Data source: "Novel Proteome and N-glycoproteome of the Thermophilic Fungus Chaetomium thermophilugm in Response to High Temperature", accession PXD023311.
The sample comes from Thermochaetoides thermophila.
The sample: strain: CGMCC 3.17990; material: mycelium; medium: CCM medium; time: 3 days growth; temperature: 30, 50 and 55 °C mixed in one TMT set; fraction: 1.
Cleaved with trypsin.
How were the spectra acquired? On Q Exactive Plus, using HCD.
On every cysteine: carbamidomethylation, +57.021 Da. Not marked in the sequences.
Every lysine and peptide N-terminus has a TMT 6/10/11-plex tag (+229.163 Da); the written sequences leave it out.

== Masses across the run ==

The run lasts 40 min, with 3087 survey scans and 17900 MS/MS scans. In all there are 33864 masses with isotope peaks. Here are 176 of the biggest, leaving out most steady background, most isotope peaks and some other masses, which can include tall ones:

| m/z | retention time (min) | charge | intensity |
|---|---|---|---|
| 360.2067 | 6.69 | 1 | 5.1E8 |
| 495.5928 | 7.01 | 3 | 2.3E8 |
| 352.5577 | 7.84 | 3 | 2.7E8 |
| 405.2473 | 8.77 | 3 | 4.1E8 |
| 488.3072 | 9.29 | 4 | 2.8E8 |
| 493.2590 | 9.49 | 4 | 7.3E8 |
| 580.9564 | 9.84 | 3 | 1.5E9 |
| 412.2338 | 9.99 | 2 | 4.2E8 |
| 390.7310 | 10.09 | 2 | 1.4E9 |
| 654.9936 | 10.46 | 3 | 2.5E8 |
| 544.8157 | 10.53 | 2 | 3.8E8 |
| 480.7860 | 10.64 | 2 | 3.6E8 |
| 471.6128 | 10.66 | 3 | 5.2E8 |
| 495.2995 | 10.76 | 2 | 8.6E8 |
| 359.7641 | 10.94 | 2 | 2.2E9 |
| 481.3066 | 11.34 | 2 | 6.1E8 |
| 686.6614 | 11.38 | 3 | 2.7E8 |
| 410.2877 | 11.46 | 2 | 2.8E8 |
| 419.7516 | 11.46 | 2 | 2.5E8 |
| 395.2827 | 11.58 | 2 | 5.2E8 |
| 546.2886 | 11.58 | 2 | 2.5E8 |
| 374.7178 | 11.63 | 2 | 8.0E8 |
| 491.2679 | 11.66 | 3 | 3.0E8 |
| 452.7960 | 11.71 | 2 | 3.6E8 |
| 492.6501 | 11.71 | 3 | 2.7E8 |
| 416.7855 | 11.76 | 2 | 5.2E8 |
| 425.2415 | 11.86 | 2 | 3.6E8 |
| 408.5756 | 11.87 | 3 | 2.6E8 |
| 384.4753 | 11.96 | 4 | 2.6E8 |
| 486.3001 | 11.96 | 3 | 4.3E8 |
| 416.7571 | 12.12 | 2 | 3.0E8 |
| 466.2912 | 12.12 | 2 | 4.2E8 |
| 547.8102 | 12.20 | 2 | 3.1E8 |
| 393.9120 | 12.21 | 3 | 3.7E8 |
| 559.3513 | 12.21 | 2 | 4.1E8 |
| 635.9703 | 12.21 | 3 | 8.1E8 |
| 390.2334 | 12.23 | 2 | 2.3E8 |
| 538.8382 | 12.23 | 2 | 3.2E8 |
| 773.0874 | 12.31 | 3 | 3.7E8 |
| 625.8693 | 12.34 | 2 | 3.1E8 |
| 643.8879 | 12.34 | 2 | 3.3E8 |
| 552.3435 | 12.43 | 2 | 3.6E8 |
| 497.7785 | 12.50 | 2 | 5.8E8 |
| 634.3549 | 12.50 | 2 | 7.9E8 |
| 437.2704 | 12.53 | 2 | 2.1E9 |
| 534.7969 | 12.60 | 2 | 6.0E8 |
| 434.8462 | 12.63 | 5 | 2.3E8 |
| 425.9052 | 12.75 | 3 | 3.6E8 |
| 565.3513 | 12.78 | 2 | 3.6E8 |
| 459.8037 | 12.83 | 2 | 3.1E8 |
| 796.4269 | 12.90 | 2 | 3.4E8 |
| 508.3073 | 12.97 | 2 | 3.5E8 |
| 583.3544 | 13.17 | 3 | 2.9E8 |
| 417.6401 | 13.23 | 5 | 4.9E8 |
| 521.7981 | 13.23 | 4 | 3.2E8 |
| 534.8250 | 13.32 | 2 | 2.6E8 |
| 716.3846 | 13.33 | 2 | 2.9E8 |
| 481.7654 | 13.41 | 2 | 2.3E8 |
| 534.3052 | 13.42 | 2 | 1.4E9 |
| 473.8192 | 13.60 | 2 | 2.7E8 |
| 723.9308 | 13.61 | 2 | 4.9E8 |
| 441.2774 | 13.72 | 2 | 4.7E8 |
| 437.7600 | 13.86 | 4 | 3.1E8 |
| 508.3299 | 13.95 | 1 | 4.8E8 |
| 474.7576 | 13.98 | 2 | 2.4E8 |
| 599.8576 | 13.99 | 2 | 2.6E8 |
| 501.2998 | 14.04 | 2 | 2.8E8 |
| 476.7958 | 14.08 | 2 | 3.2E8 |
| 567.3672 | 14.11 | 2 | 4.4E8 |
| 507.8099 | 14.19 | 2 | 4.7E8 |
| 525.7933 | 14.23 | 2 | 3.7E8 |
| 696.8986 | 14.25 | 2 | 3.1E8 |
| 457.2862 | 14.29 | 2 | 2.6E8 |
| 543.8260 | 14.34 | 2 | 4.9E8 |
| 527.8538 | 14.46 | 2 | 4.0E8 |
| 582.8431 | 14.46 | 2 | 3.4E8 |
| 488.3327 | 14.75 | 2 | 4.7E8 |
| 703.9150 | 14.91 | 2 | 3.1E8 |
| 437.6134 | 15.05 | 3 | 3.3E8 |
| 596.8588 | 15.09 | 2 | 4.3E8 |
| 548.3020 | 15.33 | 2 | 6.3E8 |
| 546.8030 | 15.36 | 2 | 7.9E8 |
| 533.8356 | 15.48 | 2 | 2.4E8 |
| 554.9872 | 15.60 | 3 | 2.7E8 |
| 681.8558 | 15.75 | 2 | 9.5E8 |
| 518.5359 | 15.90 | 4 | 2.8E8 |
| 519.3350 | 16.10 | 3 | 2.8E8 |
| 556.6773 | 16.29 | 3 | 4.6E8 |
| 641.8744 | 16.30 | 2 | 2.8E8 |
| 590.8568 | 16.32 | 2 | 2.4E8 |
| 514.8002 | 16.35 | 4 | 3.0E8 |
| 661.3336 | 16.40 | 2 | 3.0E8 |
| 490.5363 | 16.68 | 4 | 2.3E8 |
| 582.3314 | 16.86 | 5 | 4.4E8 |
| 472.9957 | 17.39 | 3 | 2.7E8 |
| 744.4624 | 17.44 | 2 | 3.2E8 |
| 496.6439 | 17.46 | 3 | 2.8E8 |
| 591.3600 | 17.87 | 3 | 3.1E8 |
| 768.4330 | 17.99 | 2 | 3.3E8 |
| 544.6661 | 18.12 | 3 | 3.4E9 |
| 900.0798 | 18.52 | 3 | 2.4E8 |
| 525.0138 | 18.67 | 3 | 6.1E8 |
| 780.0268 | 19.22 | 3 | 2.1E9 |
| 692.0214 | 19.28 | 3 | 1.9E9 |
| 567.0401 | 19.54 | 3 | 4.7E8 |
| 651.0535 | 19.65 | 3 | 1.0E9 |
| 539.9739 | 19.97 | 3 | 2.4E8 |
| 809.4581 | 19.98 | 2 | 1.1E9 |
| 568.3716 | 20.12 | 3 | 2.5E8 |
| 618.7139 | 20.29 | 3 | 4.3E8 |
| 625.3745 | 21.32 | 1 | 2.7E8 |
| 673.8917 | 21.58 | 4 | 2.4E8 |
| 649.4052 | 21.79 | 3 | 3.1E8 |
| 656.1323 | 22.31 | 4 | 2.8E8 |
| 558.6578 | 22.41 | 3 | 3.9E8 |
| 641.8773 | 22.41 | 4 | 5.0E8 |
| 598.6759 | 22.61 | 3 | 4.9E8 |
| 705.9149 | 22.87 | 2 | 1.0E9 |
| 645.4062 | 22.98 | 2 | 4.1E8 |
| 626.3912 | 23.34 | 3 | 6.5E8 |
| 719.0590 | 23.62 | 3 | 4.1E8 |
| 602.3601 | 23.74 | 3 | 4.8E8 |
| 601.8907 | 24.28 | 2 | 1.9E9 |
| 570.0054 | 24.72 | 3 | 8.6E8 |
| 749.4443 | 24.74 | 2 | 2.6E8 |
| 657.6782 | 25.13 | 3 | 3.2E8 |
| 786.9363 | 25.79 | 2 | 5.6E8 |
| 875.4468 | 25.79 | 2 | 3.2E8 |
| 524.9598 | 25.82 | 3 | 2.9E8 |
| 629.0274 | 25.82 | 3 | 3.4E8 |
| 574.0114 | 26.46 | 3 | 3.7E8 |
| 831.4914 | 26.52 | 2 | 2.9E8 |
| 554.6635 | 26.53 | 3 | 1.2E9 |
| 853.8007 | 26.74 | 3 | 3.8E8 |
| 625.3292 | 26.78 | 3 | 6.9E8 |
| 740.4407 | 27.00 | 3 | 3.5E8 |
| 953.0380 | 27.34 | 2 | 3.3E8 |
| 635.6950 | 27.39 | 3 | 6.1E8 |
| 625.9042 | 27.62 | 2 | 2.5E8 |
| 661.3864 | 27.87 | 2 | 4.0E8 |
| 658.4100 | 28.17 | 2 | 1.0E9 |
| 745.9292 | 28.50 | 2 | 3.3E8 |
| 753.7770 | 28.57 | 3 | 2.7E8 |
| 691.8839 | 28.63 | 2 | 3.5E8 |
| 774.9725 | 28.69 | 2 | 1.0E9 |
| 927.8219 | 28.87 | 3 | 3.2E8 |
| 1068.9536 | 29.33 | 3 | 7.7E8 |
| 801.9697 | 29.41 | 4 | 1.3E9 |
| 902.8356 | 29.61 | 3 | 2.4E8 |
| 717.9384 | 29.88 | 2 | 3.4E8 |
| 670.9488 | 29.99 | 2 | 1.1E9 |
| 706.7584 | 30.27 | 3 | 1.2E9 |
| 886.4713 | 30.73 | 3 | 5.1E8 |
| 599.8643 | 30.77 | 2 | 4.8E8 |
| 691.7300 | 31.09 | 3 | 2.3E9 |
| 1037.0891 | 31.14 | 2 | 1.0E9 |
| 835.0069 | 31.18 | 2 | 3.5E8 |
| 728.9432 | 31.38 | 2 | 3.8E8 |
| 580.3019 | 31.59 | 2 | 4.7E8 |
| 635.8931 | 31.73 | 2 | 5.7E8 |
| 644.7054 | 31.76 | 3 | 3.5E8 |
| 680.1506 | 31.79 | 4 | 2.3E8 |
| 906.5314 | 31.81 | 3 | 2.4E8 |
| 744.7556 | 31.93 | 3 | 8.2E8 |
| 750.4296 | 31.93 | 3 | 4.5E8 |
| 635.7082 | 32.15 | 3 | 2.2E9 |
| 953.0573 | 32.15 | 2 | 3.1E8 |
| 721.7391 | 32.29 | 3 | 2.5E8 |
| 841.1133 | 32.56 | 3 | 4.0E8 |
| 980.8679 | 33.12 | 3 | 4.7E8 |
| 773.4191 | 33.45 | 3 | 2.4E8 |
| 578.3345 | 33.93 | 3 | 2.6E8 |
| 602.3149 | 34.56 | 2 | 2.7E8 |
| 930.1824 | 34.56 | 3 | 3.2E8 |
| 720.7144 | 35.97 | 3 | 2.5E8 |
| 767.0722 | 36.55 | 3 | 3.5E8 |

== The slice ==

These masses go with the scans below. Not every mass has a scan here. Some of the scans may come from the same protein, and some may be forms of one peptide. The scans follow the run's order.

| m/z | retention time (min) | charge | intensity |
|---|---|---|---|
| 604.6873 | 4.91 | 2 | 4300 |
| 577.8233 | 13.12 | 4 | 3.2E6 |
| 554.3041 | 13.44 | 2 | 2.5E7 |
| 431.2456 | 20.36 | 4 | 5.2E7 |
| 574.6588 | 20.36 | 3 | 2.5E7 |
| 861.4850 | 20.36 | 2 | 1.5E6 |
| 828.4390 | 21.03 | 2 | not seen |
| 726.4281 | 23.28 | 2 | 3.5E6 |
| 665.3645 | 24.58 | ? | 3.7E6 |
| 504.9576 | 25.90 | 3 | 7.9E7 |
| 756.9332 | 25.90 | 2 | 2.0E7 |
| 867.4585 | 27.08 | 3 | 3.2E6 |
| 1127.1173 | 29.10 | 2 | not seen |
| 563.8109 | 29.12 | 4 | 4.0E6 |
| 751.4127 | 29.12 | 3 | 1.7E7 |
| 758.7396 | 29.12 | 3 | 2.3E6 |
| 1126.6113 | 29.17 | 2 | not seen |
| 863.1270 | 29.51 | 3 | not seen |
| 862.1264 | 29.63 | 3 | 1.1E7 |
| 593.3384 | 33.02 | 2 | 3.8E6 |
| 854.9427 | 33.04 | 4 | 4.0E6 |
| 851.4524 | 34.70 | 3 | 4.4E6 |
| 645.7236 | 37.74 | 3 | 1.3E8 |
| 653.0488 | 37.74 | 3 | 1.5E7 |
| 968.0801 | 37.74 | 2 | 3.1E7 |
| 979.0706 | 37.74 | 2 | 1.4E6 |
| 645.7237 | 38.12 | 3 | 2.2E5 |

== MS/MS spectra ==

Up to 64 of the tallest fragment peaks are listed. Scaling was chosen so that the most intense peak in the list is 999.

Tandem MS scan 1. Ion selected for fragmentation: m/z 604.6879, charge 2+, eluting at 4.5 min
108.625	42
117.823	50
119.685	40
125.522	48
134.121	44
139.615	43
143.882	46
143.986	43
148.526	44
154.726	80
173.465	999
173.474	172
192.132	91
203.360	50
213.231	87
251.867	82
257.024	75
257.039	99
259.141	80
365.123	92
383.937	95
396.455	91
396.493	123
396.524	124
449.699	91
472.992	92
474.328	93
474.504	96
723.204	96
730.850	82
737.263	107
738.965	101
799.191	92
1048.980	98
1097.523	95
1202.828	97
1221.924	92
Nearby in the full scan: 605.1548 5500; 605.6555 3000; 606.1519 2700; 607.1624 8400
Annotation: no ion series assigned
Best hit: no peptide assigned

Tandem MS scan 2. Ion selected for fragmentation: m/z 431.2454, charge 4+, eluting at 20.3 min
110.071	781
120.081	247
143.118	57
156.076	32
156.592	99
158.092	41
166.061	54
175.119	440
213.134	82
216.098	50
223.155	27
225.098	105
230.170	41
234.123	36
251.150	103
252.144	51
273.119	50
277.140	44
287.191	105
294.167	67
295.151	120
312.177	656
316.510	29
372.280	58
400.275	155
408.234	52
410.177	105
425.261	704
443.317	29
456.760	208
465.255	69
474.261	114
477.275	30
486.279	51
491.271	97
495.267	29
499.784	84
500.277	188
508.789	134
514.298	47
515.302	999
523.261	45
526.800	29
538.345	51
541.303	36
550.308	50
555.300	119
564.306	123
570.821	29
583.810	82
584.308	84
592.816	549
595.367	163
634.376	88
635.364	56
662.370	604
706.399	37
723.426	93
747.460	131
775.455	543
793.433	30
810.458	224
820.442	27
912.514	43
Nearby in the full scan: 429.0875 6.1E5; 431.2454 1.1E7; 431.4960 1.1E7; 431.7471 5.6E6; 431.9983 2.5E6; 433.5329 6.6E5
Annotation:
y1	175.119
y2	312.177
y2++	156.592
y3	425.261
y3++	213.134
y4	538.345
y5	595.367
y6	723.426
y7	810.458
y8++	474.261
y8+++	316.510
b1	287.191
b2	400.275
b3	515.302
b4	662.370
b5	775.455
b6	912.514
b6++	456.760
b7++	500.277
b8++	564.306
b9++	592.816
y1-NH3	158.092
y2-H2O	294.167
y2-NH3	295.151
y3-NH3	408.234
y6-NH3	706.399
y7-NH3	793.433
y8-H2O++	465.255
b7-H2O++	491.271
b8-H2O++	555.300
b9-H2O++	583.810
b9-NH3++	584.308
a2	372.280
a4	634.376
a5	747.460
internal-SQ	216.098
internal-IH-CO	223.155
internal-HS	225.098
internal-IH	251.150
internal-SQG	273.119
internal-HSQG	410.177
imm H	110.071
imm F	120.081
cleaved tag	230.170
Best hit: GLDFIHSQGIIHR
Reliability: very high

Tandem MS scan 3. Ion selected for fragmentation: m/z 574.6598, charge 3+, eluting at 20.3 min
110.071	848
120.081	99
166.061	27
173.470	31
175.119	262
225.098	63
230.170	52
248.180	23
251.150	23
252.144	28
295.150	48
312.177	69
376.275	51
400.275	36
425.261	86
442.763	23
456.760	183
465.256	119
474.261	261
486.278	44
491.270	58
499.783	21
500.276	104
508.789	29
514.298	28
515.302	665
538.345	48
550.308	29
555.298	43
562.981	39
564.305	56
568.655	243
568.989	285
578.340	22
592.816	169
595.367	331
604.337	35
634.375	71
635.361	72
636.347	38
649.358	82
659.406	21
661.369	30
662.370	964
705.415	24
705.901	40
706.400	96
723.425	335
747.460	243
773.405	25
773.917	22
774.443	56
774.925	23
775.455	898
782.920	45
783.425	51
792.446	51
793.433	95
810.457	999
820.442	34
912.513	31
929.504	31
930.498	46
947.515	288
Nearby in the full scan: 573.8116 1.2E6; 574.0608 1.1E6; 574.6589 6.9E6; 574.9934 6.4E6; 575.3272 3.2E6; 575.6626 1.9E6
The same neutral mass as scan 2, in a different charge state and at about the same time. Recurring here: scan 2's y1, y2, y3, y4, y5, y6, y7 and y8++.
Annotation:
y1	175.119
y2	312.177
y3	425.261
y4	538.345
y5	595.367
y6	723.425
y7	810.457
y8	947.515
y8++	474.261
y10++	604.337
b2	400.275
b3	515.302
b4	662.370
b5	775.455
b6	912.513
b6++	456.760
b7++	500.276
b8++	564.305
b9++	592.816
b10++	649.358
b11++	705.901
y2-NH3	295.150
y5-NH3	578.340
y6-NH3	706.400
y7-H2O	792.446
y7-NH3	793.433
y8-H2O	929.504
y8-NH3	930.498
y8-H2O++	465.256
b7-H2O++	491.270
b8-H2O++	555.298
a4	634.375
a5	747.460
parent-H2O+++	568.655
parent-NH3+++	568.989
internal-HS	225.098
internal-IH	251.150
imm H	110.071
imm F	120.081
cleaved tag	230.170
Best hit: GLDFIHSQGIIHR
Reliability: very high

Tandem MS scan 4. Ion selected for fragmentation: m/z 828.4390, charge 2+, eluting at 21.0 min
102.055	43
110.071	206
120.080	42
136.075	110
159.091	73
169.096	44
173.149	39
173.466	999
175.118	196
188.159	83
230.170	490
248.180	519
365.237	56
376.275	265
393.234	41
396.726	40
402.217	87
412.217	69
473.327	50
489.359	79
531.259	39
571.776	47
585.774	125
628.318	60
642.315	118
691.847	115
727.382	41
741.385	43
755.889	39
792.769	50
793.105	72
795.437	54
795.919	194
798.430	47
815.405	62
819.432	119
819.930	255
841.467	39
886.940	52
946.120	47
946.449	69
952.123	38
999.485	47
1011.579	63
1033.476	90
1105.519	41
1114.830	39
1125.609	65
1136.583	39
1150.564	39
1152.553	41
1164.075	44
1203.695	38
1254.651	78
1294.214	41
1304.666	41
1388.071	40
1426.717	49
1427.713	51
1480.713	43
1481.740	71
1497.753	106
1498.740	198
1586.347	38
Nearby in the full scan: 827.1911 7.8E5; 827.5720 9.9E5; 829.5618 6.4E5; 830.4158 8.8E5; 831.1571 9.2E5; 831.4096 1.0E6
Annotation:
y1	175.118
y7	841.467
y9	1011.579
y10	1125.609
y11	1254.651
b2	402.217
b3	531.259
b6	815.405
b7	946.449
b8	1033.476
b9++	585.774
b10++	642.315
b11++	691.847
b12	1481.740
b12++	741.385
parent-H2O++	819.432
parent-NH3++	819.930
imm E	102.055
imm H	110.071
cleaved tag	230.170
Best hit: GDENGLMSHLVVR
Reliability: very high

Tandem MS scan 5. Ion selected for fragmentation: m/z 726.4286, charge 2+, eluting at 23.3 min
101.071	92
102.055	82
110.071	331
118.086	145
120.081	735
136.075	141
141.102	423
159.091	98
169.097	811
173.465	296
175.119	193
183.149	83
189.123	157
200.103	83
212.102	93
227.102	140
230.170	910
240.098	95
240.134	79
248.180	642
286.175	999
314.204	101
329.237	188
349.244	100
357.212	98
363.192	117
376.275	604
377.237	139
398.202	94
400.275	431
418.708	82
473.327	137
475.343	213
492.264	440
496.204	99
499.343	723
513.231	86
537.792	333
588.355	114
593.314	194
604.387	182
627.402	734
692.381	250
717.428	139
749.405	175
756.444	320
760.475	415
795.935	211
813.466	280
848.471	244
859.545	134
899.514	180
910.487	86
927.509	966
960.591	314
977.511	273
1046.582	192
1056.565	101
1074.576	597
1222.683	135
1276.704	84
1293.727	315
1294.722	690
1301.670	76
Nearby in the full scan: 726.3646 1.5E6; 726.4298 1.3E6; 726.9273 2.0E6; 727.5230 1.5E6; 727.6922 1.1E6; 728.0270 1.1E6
Annotation:
y1	376.275
y2	475.343
y3	604.387
y5	760.475
y6	859.545
y7	960.591
b1	377.237
b2	492.264
b3	593.314
b4	692.381
b5	749.405
b6	848.471
b7	977.511
a1	349.244
parent-H2O++	717.428
internal-TVGV	357.212
imm E	102.055
imm F	120.081
cleaved tag	230.170
Best hit: FN(deam)TVGVEVK
Reliability: very high

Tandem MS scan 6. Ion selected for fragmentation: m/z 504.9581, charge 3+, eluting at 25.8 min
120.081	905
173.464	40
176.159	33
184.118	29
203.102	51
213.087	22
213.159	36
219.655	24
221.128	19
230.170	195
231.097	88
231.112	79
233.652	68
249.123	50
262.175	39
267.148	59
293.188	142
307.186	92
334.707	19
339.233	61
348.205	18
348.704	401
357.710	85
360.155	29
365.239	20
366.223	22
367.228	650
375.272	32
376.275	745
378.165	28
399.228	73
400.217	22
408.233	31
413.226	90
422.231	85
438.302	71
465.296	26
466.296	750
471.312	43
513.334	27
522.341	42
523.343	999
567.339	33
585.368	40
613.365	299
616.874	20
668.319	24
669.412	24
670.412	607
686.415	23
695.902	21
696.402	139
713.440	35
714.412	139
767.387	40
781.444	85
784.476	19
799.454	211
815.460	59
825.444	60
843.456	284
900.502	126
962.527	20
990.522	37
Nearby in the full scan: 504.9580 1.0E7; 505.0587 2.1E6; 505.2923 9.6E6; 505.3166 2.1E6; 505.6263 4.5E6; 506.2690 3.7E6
Annotation:
y1	376.275
y2	523.343
y2++	262.175
y3	670.412
y4	799.454
y5	900.502
b1	367.228
b1++	184.118
b2	466.296
b2++	233.652
b3	613.365
b3++	307.186
b4	714.412
b4++	357.710
b5	843.456
b5++	422.231
b6	990.522
y4-H2O	781.444
b4-H2O	696.402
b4-H2O++	348.704
b5-H2O	825.444
b5-H2O++	413.226
a1	339.233
a2	438.302
a3	585.368
a4	686.415
a5	815.460
a6	962.527
internal-TE-CO	203.102
internal-TE-H2O	213.087
internal-FT-CO	221.128
internal-TE	231.097
internal-FT-H2O	231.112
internal-FT	249.123
internal-FTE-H2O	360.155
internal-FTE	378.165
imm F	120.081
cleaved tag	230.170
Best hit: HVFTEFFK
Reliability: very high

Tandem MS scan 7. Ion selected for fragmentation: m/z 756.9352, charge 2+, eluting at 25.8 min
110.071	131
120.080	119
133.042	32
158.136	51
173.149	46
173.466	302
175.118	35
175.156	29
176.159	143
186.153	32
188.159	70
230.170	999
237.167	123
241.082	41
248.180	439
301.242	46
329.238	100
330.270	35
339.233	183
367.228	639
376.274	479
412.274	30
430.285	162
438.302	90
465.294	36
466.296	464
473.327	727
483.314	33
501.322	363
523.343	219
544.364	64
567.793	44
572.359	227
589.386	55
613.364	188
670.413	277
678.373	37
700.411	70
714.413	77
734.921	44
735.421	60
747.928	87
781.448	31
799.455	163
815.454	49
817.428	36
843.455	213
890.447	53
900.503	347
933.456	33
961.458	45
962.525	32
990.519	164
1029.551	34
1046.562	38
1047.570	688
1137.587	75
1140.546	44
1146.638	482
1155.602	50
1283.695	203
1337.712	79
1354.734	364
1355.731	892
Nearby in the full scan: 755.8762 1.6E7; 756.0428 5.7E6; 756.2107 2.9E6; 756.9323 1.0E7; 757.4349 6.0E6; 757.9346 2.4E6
Same neutral mass as scan 6, at another charge and at about the same time. Recurring here: that scan's b4, b5, b6, y1, y2, y3, y4 and y5.
Annotation:
y1	376.274
y2	523.343
y3	670.413
y4	799.455
y5	900.503
y6	1047.570
y7	1146.638
b1	367.228
b2	466.296
b3	613.364
b4	714.413
b5	843.455
b6	990.519
b7	1137.587
y4-H2O	781.448
y6-H2O	1029.551
a1	339.233
a2	438.302
a5	815.454
a6	962.525
parent-H2O++	747.928
imm H	110.071
imm F	120.080
cleaved tag	230.170
Best hit: HVFTEFFK
Reliability: very high

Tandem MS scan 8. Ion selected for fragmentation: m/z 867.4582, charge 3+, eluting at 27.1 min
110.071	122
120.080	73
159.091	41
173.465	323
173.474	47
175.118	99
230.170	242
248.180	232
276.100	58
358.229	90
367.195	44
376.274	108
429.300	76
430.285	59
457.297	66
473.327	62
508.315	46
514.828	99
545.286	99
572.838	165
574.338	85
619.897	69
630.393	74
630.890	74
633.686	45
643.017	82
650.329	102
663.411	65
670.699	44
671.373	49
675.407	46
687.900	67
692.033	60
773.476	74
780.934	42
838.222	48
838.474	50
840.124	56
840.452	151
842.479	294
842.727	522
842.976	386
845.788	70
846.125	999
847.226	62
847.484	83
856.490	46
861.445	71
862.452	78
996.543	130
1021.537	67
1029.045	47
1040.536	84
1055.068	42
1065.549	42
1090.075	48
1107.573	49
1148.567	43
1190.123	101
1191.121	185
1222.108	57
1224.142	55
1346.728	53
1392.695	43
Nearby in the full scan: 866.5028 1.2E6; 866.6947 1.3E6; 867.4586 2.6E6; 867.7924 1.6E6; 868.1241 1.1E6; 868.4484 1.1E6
Annotation:
y1	175.118
y4	545.286
y6++	508.315
y7++	572.838
y9	1346.728
y11++	780.934
b1	358.229
b2	457.297
b4-CH4SO	671.373
b11-CH4SO	1392.695
a2	429.300
parent-CH4SO+++	846.125
imm F	120.080
cleaved tag	230.170
Best hit: QVMM(ox)FSATLSDEIKPICR
Reliability: low
Next best: QVM(ox)MFSATLSDEIKPICR (low)
Positional isomers that this scan does not fully resolve.

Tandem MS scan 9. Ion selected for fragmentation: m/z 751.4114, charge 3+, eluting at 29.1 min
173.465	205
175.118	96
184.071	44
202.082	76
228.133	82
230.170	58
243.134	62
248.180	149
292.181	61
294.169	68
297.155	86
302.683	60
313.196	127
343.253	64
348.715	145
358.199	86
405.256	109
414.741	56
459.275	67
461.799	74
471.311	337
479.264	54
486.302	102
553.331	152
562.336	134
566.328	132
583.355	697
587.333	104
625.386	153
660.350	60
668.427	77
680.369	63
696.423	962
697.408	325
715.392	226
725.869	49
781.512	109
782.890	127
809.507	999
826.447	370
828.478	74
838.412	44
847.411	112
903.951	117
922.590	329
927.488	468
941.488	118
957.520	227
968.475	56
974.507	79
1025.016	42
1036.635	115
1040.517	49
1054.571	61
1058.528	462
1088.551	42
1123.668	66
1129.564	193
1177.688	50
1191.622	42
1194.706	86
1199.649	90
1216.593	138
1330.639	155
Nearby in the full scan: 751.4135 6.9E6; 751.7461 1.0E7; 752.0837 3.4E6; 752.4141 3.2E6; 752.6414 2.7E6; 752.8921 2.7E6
Annotation:
y1	175.118
y4	486.302
y5	583.355
y5++	292.181
y7	826.447
y8	927.488
y9	1058.528
y10	1129.564
y11	1216.593
y12	1330.639
b1	343.253
b2	471.311
b4	625.386
b5	696.423
b6	809.507
b7	922.590
b8	1036.635
b9	1123.668
b10	1194.706
y5-NH3	566.328
y6-NH3	680.369
y9-H2O	1040.517
a5	668.427
a6	781.512
internal-NS-H2O	184.071
internal-NS	202.082
internal-LN	228.133
cleaved tag	230.170
Best hit: IQPGAILNSAMTENPPTLR
Reliability: very high

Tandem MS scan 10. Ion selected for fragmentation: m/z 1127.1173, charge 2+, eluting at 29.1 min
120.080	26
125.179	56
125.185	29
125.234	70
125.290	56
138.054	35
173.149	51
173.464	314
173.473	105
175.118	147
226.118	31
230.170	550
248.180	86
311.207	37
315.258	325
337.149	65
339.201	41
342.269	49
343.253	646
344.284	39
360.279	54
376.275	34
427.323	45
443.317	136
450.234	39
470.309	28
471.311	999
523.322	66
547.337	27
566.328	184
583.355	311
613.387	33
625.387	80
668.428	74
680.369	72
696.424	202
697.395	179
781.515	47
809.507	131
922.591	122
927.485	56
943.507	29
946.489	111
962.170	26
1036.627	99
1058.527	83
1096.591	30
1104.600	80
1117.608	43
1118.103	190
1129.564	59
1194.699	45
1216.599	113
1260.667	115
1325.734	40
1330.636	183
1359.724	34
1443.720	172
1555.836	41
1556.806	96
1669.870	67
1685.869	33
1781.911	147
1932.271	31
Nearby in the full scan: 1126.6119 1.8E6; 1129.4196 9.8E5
Annotation:
y1	175.118
y5	583.355
y6	697.395
y8	927.485
y9	1058.527
y10	1129.564
y11	1216.599
y12	1330.636
y13	1443.720
y14	1556.806
y17	1781.911
b1	343.253
b2	471.311
b4	625.387
b5	696.424
b6	809.507
b7	922.591
b8	1036.627
b10	1194.699
b11	1325.734
b13	1555.836
b14	1669.870
y5-NH3	566.328
y6-NH3	680.369
y18-H2O++	946.489
a1	315.258
a2	443.317
a5	668.428
a6	781.515
parent-H2O++	1117.608
parent-NH3++	1118.103
internal-QP	226.118
internal-PGAI	339.201
cleaved tag	230.170
Best hit: IQPGAILNSAMTENPPTLR at M+1
Reliability: very high

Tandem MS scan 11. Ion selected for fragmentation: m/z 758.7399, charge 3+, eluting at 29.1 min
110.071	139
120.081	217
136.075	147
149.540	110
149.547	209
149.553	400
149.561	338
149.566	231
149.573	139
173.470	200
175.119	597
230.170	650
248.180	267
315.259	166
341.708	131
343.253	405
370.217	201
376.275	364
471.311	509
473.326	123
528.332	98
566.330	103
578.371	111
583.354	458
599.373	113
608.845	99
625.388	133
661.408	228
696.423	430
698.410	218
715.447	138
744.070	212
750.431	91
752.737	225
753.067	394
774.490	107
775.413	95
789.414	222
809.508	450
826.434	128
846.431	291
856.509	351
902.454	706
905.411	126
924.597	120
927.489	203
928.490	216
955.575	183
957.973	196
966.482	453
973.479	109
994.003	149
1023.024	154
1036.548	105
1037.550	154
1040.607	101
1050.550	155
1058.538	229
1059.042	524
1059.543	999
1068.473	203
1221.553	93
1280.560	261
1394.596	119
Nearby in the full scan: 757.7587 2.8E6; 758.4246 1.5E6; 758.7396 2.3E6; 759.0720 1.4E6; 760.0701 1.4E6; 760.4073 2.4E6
Annotation: no ion series assigned
Best hit: unidentified

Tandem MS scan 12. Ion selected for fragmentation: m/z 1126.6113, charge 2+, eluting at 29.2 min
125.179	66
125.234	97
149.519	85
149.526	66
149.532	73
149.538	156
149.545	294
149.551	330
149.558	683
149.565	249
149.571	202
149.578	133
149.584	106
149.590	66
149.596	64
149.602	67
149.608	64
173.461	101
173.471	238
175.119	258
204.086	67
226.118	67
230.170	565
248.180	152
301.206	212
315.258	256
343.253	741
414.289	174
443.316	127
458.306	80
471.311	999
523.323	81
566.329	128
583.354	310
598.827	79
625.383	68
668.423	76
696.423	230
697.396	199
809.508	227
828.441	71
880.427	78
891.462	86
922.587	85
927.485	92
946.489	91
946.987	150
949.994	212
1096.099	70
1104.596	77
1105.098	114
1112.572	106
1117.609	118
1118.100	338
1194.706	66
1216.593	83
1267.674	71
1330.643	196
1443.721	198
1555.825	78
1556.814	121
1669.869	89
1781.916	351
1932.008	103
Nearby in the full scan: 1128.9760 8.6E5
Same neutral mass as scan 9, in a different charge state and at about the same time. The peaks in common include that scan's b6, b7, b10, y1, y5, y8, y11 and y12.
Annotation:
y1	175.119
y5	583.354
y6	697.396
y8	927.485
y11	1216.593
y12	1330.643
y13	1443.721
y14	1556.814
y17	1781.916
y17++	891.462
b1	343.253
b2	471.311
b4	625.383
b5	696.423
b6	809.508
b7	922.587
b10	1194.706
b13	1555.825
b14	1669.869
y5-NH3	566.329
y18-H2O++	946.489
y18-NH3++	946.987
a1	315.258
a2	443.316
a5	668.423
parent-H2O++	1117.609
parent-NH3++	1118.100
internal-QP	226.118
cleaved tag	230.170
Best hit: IQPGAILNSAMTENPPTLR
Reliability: very high

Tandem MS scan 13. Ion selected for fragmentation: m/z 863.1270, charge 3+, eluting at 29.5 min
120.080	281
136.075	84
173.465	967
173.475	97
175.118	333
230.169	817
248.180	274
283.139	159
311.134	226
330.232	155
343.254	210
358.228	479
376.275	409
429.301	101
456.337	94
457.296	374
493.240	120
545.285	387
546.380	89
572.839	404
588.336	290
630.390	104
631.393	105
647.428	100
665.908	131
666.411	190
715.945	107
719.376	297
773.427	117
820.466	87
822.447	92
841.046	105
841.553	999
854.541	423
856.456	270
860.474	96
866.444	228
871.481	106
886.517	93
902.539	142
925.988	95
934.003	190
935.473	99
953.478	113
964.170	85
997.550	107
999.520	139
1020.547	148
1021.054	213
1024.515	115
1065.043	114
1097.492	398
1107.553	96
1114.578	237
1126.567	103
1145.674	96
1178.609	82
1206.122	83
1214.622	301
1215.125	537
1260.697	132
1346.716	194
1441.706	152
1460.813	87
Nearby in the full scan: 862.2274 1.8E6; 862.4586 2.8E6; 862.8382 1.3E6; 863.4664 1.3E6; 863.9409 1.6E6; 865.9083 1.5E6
Annotation:
y1	175.118
y4	545.285
y5	902.539
y7++	572.839
y9	1346.716
b1	358.228
b2	457.296
b3	588.336
b4	719.376
b5	866.444
b6	953.478
b7	1024.515
b14++	1020.547
b6-H2O	935.473
b8-H2O	1107.553
a1	330.232
a2	429.301
parent-NH3+++	856.456
imm F	120.080
cleaved tag	230.169
b14++ isotope	1021.054
Best hit: QVMMFSATLSDEIKPICR at M+3
Reliability: very high

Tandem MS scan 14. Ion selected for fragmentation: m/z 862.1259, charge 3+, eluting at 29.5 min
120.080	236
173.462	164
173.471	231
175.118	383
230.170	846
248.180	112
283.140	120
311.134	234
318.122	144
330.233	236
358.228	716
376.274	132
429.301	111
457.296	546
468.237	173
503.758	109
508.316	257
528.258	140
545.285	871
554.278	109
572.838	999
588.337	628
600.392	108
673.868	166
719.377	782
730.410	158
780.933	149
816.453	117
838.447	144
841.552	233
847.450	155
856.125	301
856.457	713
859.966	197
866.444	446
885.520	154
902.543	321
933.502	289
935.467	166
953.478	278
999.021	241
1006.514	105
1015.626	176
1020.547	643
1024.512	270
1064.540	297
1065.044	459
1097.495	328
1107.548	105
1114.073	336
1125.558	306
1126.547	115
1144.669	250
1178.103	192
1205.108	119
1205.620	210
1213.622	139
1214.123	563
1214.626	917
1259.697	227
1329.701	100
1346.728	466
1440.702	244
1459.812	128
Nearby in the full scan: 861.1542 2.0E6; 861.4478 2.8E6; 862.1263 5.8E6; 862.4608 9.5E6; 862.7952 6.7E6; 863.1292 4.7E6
Annotation:
y1	175.118
y4	545.285
y5	902.543
y6	1015.626
y6++	508.316
y7	1144.669
y7++	572.838
y8	1259.697
y9	1346.728
y9++	673.868
y10	1459.812
y10++	730.410
y11++	780.933
y12++	816.453
y13++	859.966
y14++	933.502
y15++	999.021
y16++	1064.540
y17++	1114.073
b1	358.228
b2	457.296
b3	588.337
b4	719.377
b5	866.444
b6	953.478
b7	1024.512
b8	1125.558
b11	1440.702
b14++	1020.547
b17++	1205.620
y2-NH3	318.122
y4-NH3	528.258
y5-NH3	885.520
y9-NH3	1329.701
b6-H2O	935.467
b8-H2O	1107.548
a1	330.233
a2	429.301
a5	838.447
parent-H2O+++	856.125
parent-NH3+++	856.457
internal-EIK	600.392
imm F	120.080
cleaved tag	230.170
y16++ isotope	1065.044
Best hit: QVMMFSATLSDEIKPICR
Reliability: very high

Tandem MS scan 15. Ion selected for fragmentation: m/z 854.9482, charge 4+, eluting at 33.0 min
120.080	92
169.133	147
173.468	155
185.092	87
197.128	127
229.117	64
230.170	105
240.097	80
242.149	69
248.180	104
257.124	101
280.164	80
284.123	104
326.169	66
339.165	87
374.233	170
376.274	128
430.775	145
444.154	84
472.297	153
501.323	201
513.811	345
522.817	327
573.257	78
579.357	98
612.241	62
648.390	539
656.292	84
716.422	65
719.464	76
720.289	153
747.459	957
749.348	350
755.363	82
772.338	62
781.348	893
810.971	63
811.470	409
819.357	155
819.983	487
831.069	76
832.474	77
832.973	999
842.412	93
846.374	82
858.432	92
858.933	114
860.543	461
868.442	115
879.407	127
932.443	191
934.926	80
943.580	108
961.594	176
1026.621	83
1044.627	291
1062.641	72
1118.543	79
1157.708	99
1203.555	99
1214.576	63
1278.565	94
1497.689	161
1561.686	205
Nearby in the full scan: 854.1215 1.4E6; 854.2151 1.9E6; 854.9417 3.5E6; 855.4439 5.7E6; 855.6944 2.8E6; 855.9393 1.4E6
Annotation:
y4	573.257
y5	720.289
y6	819.357
y7	932.443
y9	1118.543
y10	1278.565
y13	1561.686
y13++	781.348
y15++	879.407
b3	501.323
b4	648.390
b5	747.459
b6	860.543
b7	961.594
b8	1062.641
y5-CH4SO	656.292
y6-CH4SO	755.363
y7-CH4SO	868.442
y10-CH4SO	1214.576
y13-CH4SO	1497.689
y13-CH4SO++	749.348
y13-H2O++	772.338
y16-H2O++	934.926
b7-H2O	943.580
b8-H2O	1044.627
b9-H2O	1157.708
a5	719.464
internal-PV-CO	169.133
internal-PV	197.128
internal-VE	229.117
internal-LQ	242.149
internal-QQ	257.124
internal-PGE	284.123
internal-VEP	326.169
internal-PGEC	444.154
imm F	120.080
cleaved tag	230.170
Best hit: TAVFVLTTLQQVEPVPGECSVLVM(ox)CHTR
Reliability: high

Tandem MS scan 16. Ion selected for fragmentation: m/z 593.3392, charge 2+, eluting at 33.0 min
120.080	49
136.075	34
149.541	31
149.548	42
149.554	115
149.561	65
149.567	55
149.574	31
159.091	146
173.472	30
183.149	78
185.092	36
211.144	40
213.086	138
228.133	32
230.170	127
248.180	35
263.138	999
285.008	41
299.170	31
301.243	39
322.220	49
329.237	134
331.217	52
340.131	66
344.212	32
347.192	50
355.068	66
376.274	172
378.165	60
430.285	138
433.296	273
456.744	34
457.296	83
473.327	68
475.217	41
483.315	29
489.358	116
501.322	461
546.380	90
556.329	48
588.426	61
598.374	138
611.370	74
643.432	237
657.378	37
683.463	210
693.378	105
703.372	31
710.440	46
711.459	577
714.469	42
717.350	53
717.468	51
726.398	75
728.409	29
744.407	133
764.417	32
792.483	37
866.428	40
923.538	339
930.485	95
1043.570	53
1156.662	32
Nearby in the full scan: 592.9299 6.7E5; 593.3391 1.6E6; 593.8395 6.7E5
Annotation:
y2	263.138
y3	378.165
y4	475.217
b1	329.237
b2	430.285
b3	501.322
b4	598.374
b5	711.459
b7	923.538
b3-H2O	483.315
a1	301.243
a3	473.327
a5	683.463
internal-PL-CO	183.149
internal-PD-CO	185.092
internal-PL	211.144
internal-PD	213.086
imm F	120.080
cleaved tag	230.170
Best hit: VTAPLPDPF
Reliability: very high

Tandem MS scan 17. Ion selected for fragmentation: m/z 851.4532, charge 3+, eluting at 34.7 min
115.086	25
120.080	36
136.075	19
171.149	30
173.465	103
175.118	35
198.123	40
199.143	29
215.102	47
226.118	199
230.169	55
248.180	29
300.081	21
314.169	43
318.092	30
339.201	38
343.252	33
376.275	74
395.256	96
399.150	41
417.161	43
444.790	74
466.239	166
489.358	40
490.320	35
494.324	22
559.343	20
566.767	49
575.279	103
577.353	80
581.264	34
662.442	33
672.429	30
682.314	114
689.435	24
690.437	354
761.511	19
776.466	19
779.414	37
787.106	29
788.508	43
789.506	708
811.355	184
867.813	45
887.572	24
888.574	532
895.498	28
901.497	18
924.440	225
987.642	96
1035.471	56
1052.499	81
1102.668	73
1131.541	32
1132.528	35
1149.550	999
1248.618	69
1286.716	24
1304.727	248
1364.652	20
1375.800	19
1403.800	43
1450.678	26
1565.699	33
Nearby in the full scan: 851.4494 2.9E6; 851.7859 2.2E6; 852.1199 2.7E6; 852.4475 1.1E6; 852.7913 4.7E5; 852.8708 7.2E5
Annotation:
y1	175.118
y4	466.239
y5	581.264
y6	682.314
y7	811.355
y8	924.440
y9	1052.499
y10	1149.550
y10++	575.279
y11	1248.618
y13	1450.678
y14	1565.699
b1	343.252
b2	490.320
b3	577.353
b4	690.437
b5	789.506
b6	888.574
b7	987.642
b8	1102.668
b10	1304.727
b11	1403.800
y9-NH3	1035.471
y10-H2O	1131.541
y10-NH3	1132.528
y10-NH3++	566.767
b3-H2O	559.343
b4-H2O	672.429
b10-H2O	1286.716
a4	662.442
a5	761.511
a11	1375.800
internal-VV-CO	171.149
internal-PQ-CO	198.123
internal-VV	199.143
internal-VD	215.102
internal-PQ	226.118
internal-DSD-H2O	300.081
internal-VVD	314.169
internal-DSD	318.092
internal-PQI	339.201
internal-VDSD	417.161
imm F	120.080
cleaved tag	230.169
Best hit: LFSIVVVDSDVPQIETDSFGR
Reliability: very high

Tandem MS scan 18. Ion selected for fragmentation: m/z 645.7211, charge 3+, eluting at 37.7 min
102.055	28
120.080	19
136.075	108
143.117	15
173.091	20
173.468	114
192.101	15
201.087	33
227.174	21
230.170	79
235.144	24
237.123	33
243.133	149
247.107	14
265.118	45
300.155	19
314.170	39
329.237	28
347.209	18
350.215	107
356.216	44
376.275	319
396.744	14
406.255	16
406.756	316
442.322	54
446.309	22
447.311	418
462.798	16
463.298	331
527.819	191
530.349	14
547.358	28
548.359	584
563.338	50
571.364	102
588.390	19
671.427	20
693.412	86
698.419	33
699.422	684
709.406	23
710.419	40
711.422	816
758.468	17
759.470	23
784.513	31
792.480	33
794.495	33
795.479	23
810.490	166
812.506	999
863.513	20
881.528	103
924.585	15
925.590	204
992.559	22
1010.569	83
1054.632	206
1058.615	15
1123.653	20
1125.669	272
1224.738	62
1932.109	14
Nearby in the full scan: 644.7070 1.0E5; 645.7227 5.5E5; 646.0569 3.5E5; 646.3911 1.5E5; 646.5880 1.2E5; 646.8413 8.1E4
Annotation:
y1	376.275
y2	447.311
y3	548.359
y4	711.422
y4++	356.216
y5	810.490
y6	881.528
y7	1010.569
y8	1123.653
b1	329.237
b2	442.322
b3	571.364
b4	699.422
b5	812.506
b6	925.590
b7	1054.632
b8	1125.669
b9	1224.738
y3-H2O	530.349
y4-H2O	693.412
y4-H2O++	347.209
y5-H2O	792.480
y5-H2O++	396.744
y6-H2O	863.513
y7-H2O	992.559
b5-H2O	794.495
b5-NH3	795.479
a4	671.427
a5	784.513
internal-TA	173.091
internal-EA	201.087
internal-LL	227.174
internal-YT-CO	237.123
internal-IE	243.133
internal-YT-H2O	247.107
internal-YT	265.118
internal-EAV	300.155
internal-LEA	314.170
imm E	102.055
imm Y	136.075
cleaved tag	230.170
Best hit: VIEQLLEAVYTAK
Reliability: very high

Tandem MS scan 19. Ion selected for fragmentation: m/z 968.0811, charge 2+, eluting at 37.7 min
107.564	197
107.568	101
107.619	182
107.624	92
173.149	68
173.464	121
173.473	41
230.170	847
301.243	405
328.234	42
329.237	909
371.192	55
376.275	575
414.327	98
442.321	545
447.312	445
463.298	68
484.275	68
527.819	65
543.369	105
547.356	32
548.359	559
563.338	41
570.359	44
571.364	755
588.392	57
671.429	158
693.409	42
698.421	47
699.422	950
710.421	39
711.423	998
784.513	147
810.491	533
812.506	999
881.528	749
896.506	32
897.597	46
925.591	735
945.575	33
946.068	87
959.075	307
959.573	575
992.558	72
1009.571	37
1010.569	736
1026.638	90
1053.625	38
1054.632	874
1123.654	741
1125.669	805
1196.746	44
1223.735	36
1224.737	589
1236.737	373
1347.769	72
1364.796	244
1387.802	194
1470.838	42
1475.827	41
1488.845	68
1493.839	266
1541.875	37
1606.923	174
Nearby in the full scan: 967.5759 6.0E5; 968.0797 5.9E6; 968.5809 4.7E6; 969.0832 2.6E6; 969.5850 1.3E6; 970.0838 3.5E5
Same neutral mass as scan 18, at another charge and at about the same time. Recurring here: that scan's y1, y2, y3, y4, y5, y6, y7 and y8.
Annotation:
y1	376.275
y2	447.312
y3	548.359
y4	711.423
y5	810.491
y6	881.528
y7	1010.569
y8	1123.654
y9	1236.737
y10	1364.796
y11	1493.839
y12	1606.923
b1	329.237
b2	442.321
b3	571.364
b4	699.422
b5	812.506
b6	925.591
b7	1054.632
b8	1125.669
b9	1224.737
b10	1387.802
b11	1488.845
y4-H2O	693.409
y7-H2O	992.558
y10-NH3	1347.769
y11-H2O	1475.827
b11-H2O	1470.838
b12-H2O	1541.875
a1	301.243
a2	414.327
a3	543.369
a4	671.429
a5	784.513
a6	897.597
a7	1026.638
a9	1196.746
parent-H2O++	959.075
parent-NH3++	959.573
internal-IEQ	371.192
internal-IEQL	484.275
cleaved tag	230.170
Best hit: VIEQLLEAVYTAK
Reliability: very high

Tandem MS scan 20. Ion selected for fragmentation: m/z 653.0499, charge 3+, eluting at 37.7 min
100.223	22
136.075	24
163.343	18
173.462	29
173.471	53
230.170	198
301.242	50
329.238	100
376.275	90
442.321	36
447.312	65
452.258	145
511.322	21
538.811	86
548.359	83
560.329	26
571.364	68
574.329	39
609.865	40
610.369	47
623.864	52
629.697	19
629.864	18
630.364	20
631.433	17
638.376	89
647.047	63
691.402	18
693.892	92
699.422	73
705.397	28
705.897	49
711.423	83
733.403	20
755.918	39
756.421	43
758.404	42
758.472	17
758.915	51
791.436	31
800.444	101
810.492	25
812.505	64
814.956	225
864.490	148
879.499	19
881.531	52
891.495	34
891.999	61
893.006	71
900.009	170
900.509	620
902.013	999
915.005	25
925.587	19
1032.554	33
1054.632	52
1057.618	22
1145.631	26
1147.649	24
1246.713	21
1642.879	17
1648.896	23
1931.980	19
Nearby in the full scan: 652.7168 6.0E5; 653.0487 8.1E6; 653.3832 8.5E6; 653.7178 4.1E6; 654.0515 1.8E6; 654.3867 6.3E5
Compared with scan 19, the neutral mass is about 21.98 Da heavier. Recurring here: that scan's b5, b6, y1, y2, y3, y4, y5 and y6. Moved by the same mass: that scan's b8 to 1147.649, b9 to 1246.713, y7 to 1032.554, y8 to 1145.631.
Annotation:
y1	376.275
y2	447.312
y3	548.359
y4	711.423
y5	810.492
y6	881.531
y7	1032.554
y8	1145.631
y9++	629.864
y10++	693.892
y12++	814.956
b1	329.238
b2	442.321
b3	571.364
b4	699.422
b5	812.505
b6	925.587
b8	1147.649
b9	1246.713
a1	301.242
parent-H2O+++	647.047
imm Y	136.075
cleaved tag	230.170
y9++ isotope	630.364
Best hit: VIEQLLEAVYTAK, carrying a sodium ion in place of a proton (+21.982 Da) at an undetermined site
Reliability: high

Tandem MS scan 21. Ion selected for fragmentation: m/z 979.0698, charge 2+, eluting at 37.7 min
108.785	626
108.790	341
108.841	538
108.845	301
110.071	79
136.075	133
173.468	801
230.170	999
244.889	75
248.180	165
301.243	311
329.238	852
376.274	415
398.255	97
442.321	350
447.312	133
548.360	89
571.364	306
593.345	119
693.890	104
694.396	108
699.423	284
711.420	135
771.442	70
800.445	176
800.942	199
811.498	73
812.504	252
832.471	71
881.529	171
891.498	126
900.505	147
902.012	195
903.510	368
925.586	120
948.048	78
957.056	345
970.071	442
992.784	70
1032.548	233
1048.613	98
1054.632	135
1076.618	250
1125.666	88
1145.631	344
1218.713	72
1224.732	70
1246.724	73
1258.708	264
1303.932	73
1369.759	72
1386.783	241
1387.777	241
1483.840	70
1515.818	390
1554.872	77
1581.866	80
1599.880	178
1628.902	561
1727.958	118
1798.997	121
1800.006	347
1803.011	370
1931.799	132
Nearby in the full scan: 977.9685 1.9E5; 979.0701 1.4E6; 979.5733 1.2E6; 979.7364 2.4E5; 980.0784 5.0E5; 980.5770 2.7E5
The same neutral mass and time as scan 20, whose b9, y2, y3, y4, y6, y7, y8 and y10++ recur. So this is probably the same peptide, although on its own this scan gives no match.
Annotation: no ion series assigned
Best hit: none found

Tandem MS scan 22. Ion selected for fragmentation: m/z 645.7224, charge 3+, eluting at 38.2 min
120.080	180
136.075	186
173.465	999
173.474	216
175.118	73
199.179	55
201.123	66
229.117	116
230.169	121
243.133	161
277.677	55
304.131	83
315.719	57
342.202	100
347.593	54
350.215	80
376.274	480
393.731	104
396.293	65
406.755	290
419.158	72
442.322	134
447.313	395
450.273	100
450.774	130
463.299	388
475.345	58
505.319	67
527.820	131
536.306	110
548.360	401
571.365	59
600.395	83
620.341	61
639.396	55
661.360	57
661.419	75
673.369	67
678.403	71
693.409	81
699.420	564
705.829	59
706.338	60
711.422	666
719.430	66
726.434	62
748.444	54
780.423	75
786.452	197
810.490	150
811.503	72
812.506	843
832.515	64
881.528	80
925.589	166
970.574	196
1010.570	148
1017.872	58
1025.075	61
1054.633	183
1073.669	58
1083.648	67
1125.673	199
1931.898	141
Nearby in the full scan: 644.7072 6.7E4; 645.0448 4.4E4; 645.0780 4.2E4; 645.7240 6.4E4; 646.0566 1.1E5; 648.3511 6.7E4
Same neutral mass as scan 19, at another charge and at about the same time. The peaks in common include scan 19's b8, y1, y2, y3, y4, y5, y6 and y7.
Annotation:
y1	376.274
y2	447.313
y3	548.360
y4	711.422
y5	810.490
y6	881.528
y7	1010.570
b2	442.322
b3	571.365
b4	699.420
b5	812.506
b6	925.589
b7	1054.633
b8	1125.673
y4-H2O	693.409
internal-IE	243.133
imm Y	136.075
cleaved tag	230.169
Best hit: VIEQLLEAVYTAK
Reliability: very high

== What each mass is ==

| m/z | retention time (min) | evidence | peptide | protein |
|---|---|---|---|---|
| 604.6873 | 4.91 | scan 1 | unassigned | - |
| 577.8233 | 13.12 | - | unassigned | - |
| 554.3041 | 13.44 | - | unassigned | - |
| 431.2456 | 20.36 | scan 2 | GLDFIHSQGIIHR | cyclin-dependent kinase (G0S7K2) |
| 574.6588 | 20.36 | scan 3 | GLDFIHSQGIIHR | cyclin-dependent kinase (G0S7K2) |
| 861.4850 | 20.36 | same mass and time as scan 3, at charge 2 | GLDFIHSQGIIHR | cyclin-dependent kinase (G0S7K2) |
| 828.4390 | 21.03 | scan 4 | GDENGLMSHLVVR | thioredoxin-disulfide reductase (NADPH) (G0SD78) |
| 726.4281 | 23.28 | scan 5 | FN(deam)TVGVEVK | thioredoxin-disulfide reductase (NADPH) (G0SD78) |
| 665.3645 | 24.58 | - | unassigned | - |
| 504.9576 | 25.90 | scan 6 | HVFTEFFK | cyclin-dependent kinase (G0S7K2) |
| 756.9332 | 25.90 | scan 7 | HVFTEFFK | cyclin-dependent kinase (G0S7K2) |
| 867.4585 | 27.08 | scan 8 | QVMM(ox)FSATLSDEIKPICR (site uncertain) | ATP-dependent RNA helicase SUB2 (G0S189) |
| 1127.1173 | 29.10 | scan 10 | IQPGAILNSAMTENPPTLR at M+1 | Large ribosomal subunit protein mL38 (G0S7V2) |
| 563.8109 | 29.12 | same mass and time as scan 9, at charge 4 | IQPGAILNSAMTENPPTLR | Large ribosomal subunit protein mL38 (G0S7V2) |
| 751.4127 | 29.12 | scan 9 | IQPGAILNSAMTENPPTLR | Large ribosomal subunit protein mL38 (G0S7V2) |
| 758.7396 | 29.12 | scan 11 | unassigned | - |
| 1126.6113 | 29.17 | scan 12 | IQPGAILNSAMTENPPTLR | Large ribosomal subunit protein mL38 (G0S7V2) |
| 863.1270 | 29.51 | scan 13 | QVMMFSATLSDEIKPICR at M+3 | ATP-dependent RNA helicase SUB2 (G0S189) |
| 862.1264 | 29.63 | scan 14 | QVMMFSATLSDEIKPICR | ATP-dependent RNA helicase SUB2 (G0S189) |
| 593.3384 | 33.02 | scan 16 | VTAPLPDPF | cyclin-dependent kinase (G0S7K2) |
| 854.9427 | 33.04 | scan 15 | TAVFVLTTLQQVEPVPGECSVLVM(ox)CHTR | ATP-dependent RNA helicase SUB2 (G0S189) |
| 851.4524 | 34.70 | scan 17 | LFSIVVVDSDVPQIETDSFGR | Large ribosomal subunit protein mL38 (G0S7V2) |
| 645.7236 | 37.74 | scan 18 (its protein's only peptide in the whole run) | VIEQLLEAVYTAK | V-type proton ATPase subunit G (G0S9E2) (rests on one peptide) |
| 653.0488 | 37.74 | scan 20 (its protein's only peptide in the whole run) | VIEQLLEAVYTAK + a sodium ion in place of a proton (+21.982 Da) (site open) | V-type proton ATPase subunit G (G0S9E2) (rests on one peptide) |
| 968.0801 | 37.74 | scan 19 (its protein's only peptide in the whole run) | VIEQLLEAVYTAK | V-type proton ATPase subunit G (G0S9E2) (rests on one peptide) |
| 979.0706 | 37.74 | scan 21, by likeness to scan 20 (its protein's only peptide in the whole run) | VIEQLLEAVYTAK plus a sodium ion in place of a proton (+21.982 Da), site not determined | V-type proton ATPase subunit G (G0S9E2) (rests on one peptide) |
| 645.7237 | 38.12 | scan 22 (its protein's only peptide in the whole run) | VIEQLLEAVYTAK | V-type proton ATPase subunit G (G0S9E2) (rests on one peptide) |

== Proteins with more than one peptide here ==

- Scans 2, 3, 6, 7 and 16: 3 peptides of cyclin-dependent kinase (CTHT_0036610, G0S7K2, Chaetomium thermophilum). These scans cover residues 169-177 and 180-200 of its 390 residues.
- Scans 4 and 5: 2 peptides of thioredoxin-disulfide reductase (NADPH) (CTHT_0059240, G0SD78, Chaetomium thermophilum). These scans cover residues 570-591 of its 694 residues.
- Scans 8, 13, 14 and 15: 2 peptides of ATP-dependent RNA helicase SUB2 (CTHT_0012740, G0S189, Chaetomium thermophilum). These scans cover residues 101-128 and 230-247 of its 434 residues.
- Scans 9, 10, 12 and 17: 2 peptides of Large ribosomal subunit protein mL38 (CTHT_0028920, G0S7V2, Chaetomium thermophilum). These scans cover residues 261-279 and 289-309 of its 499 residues.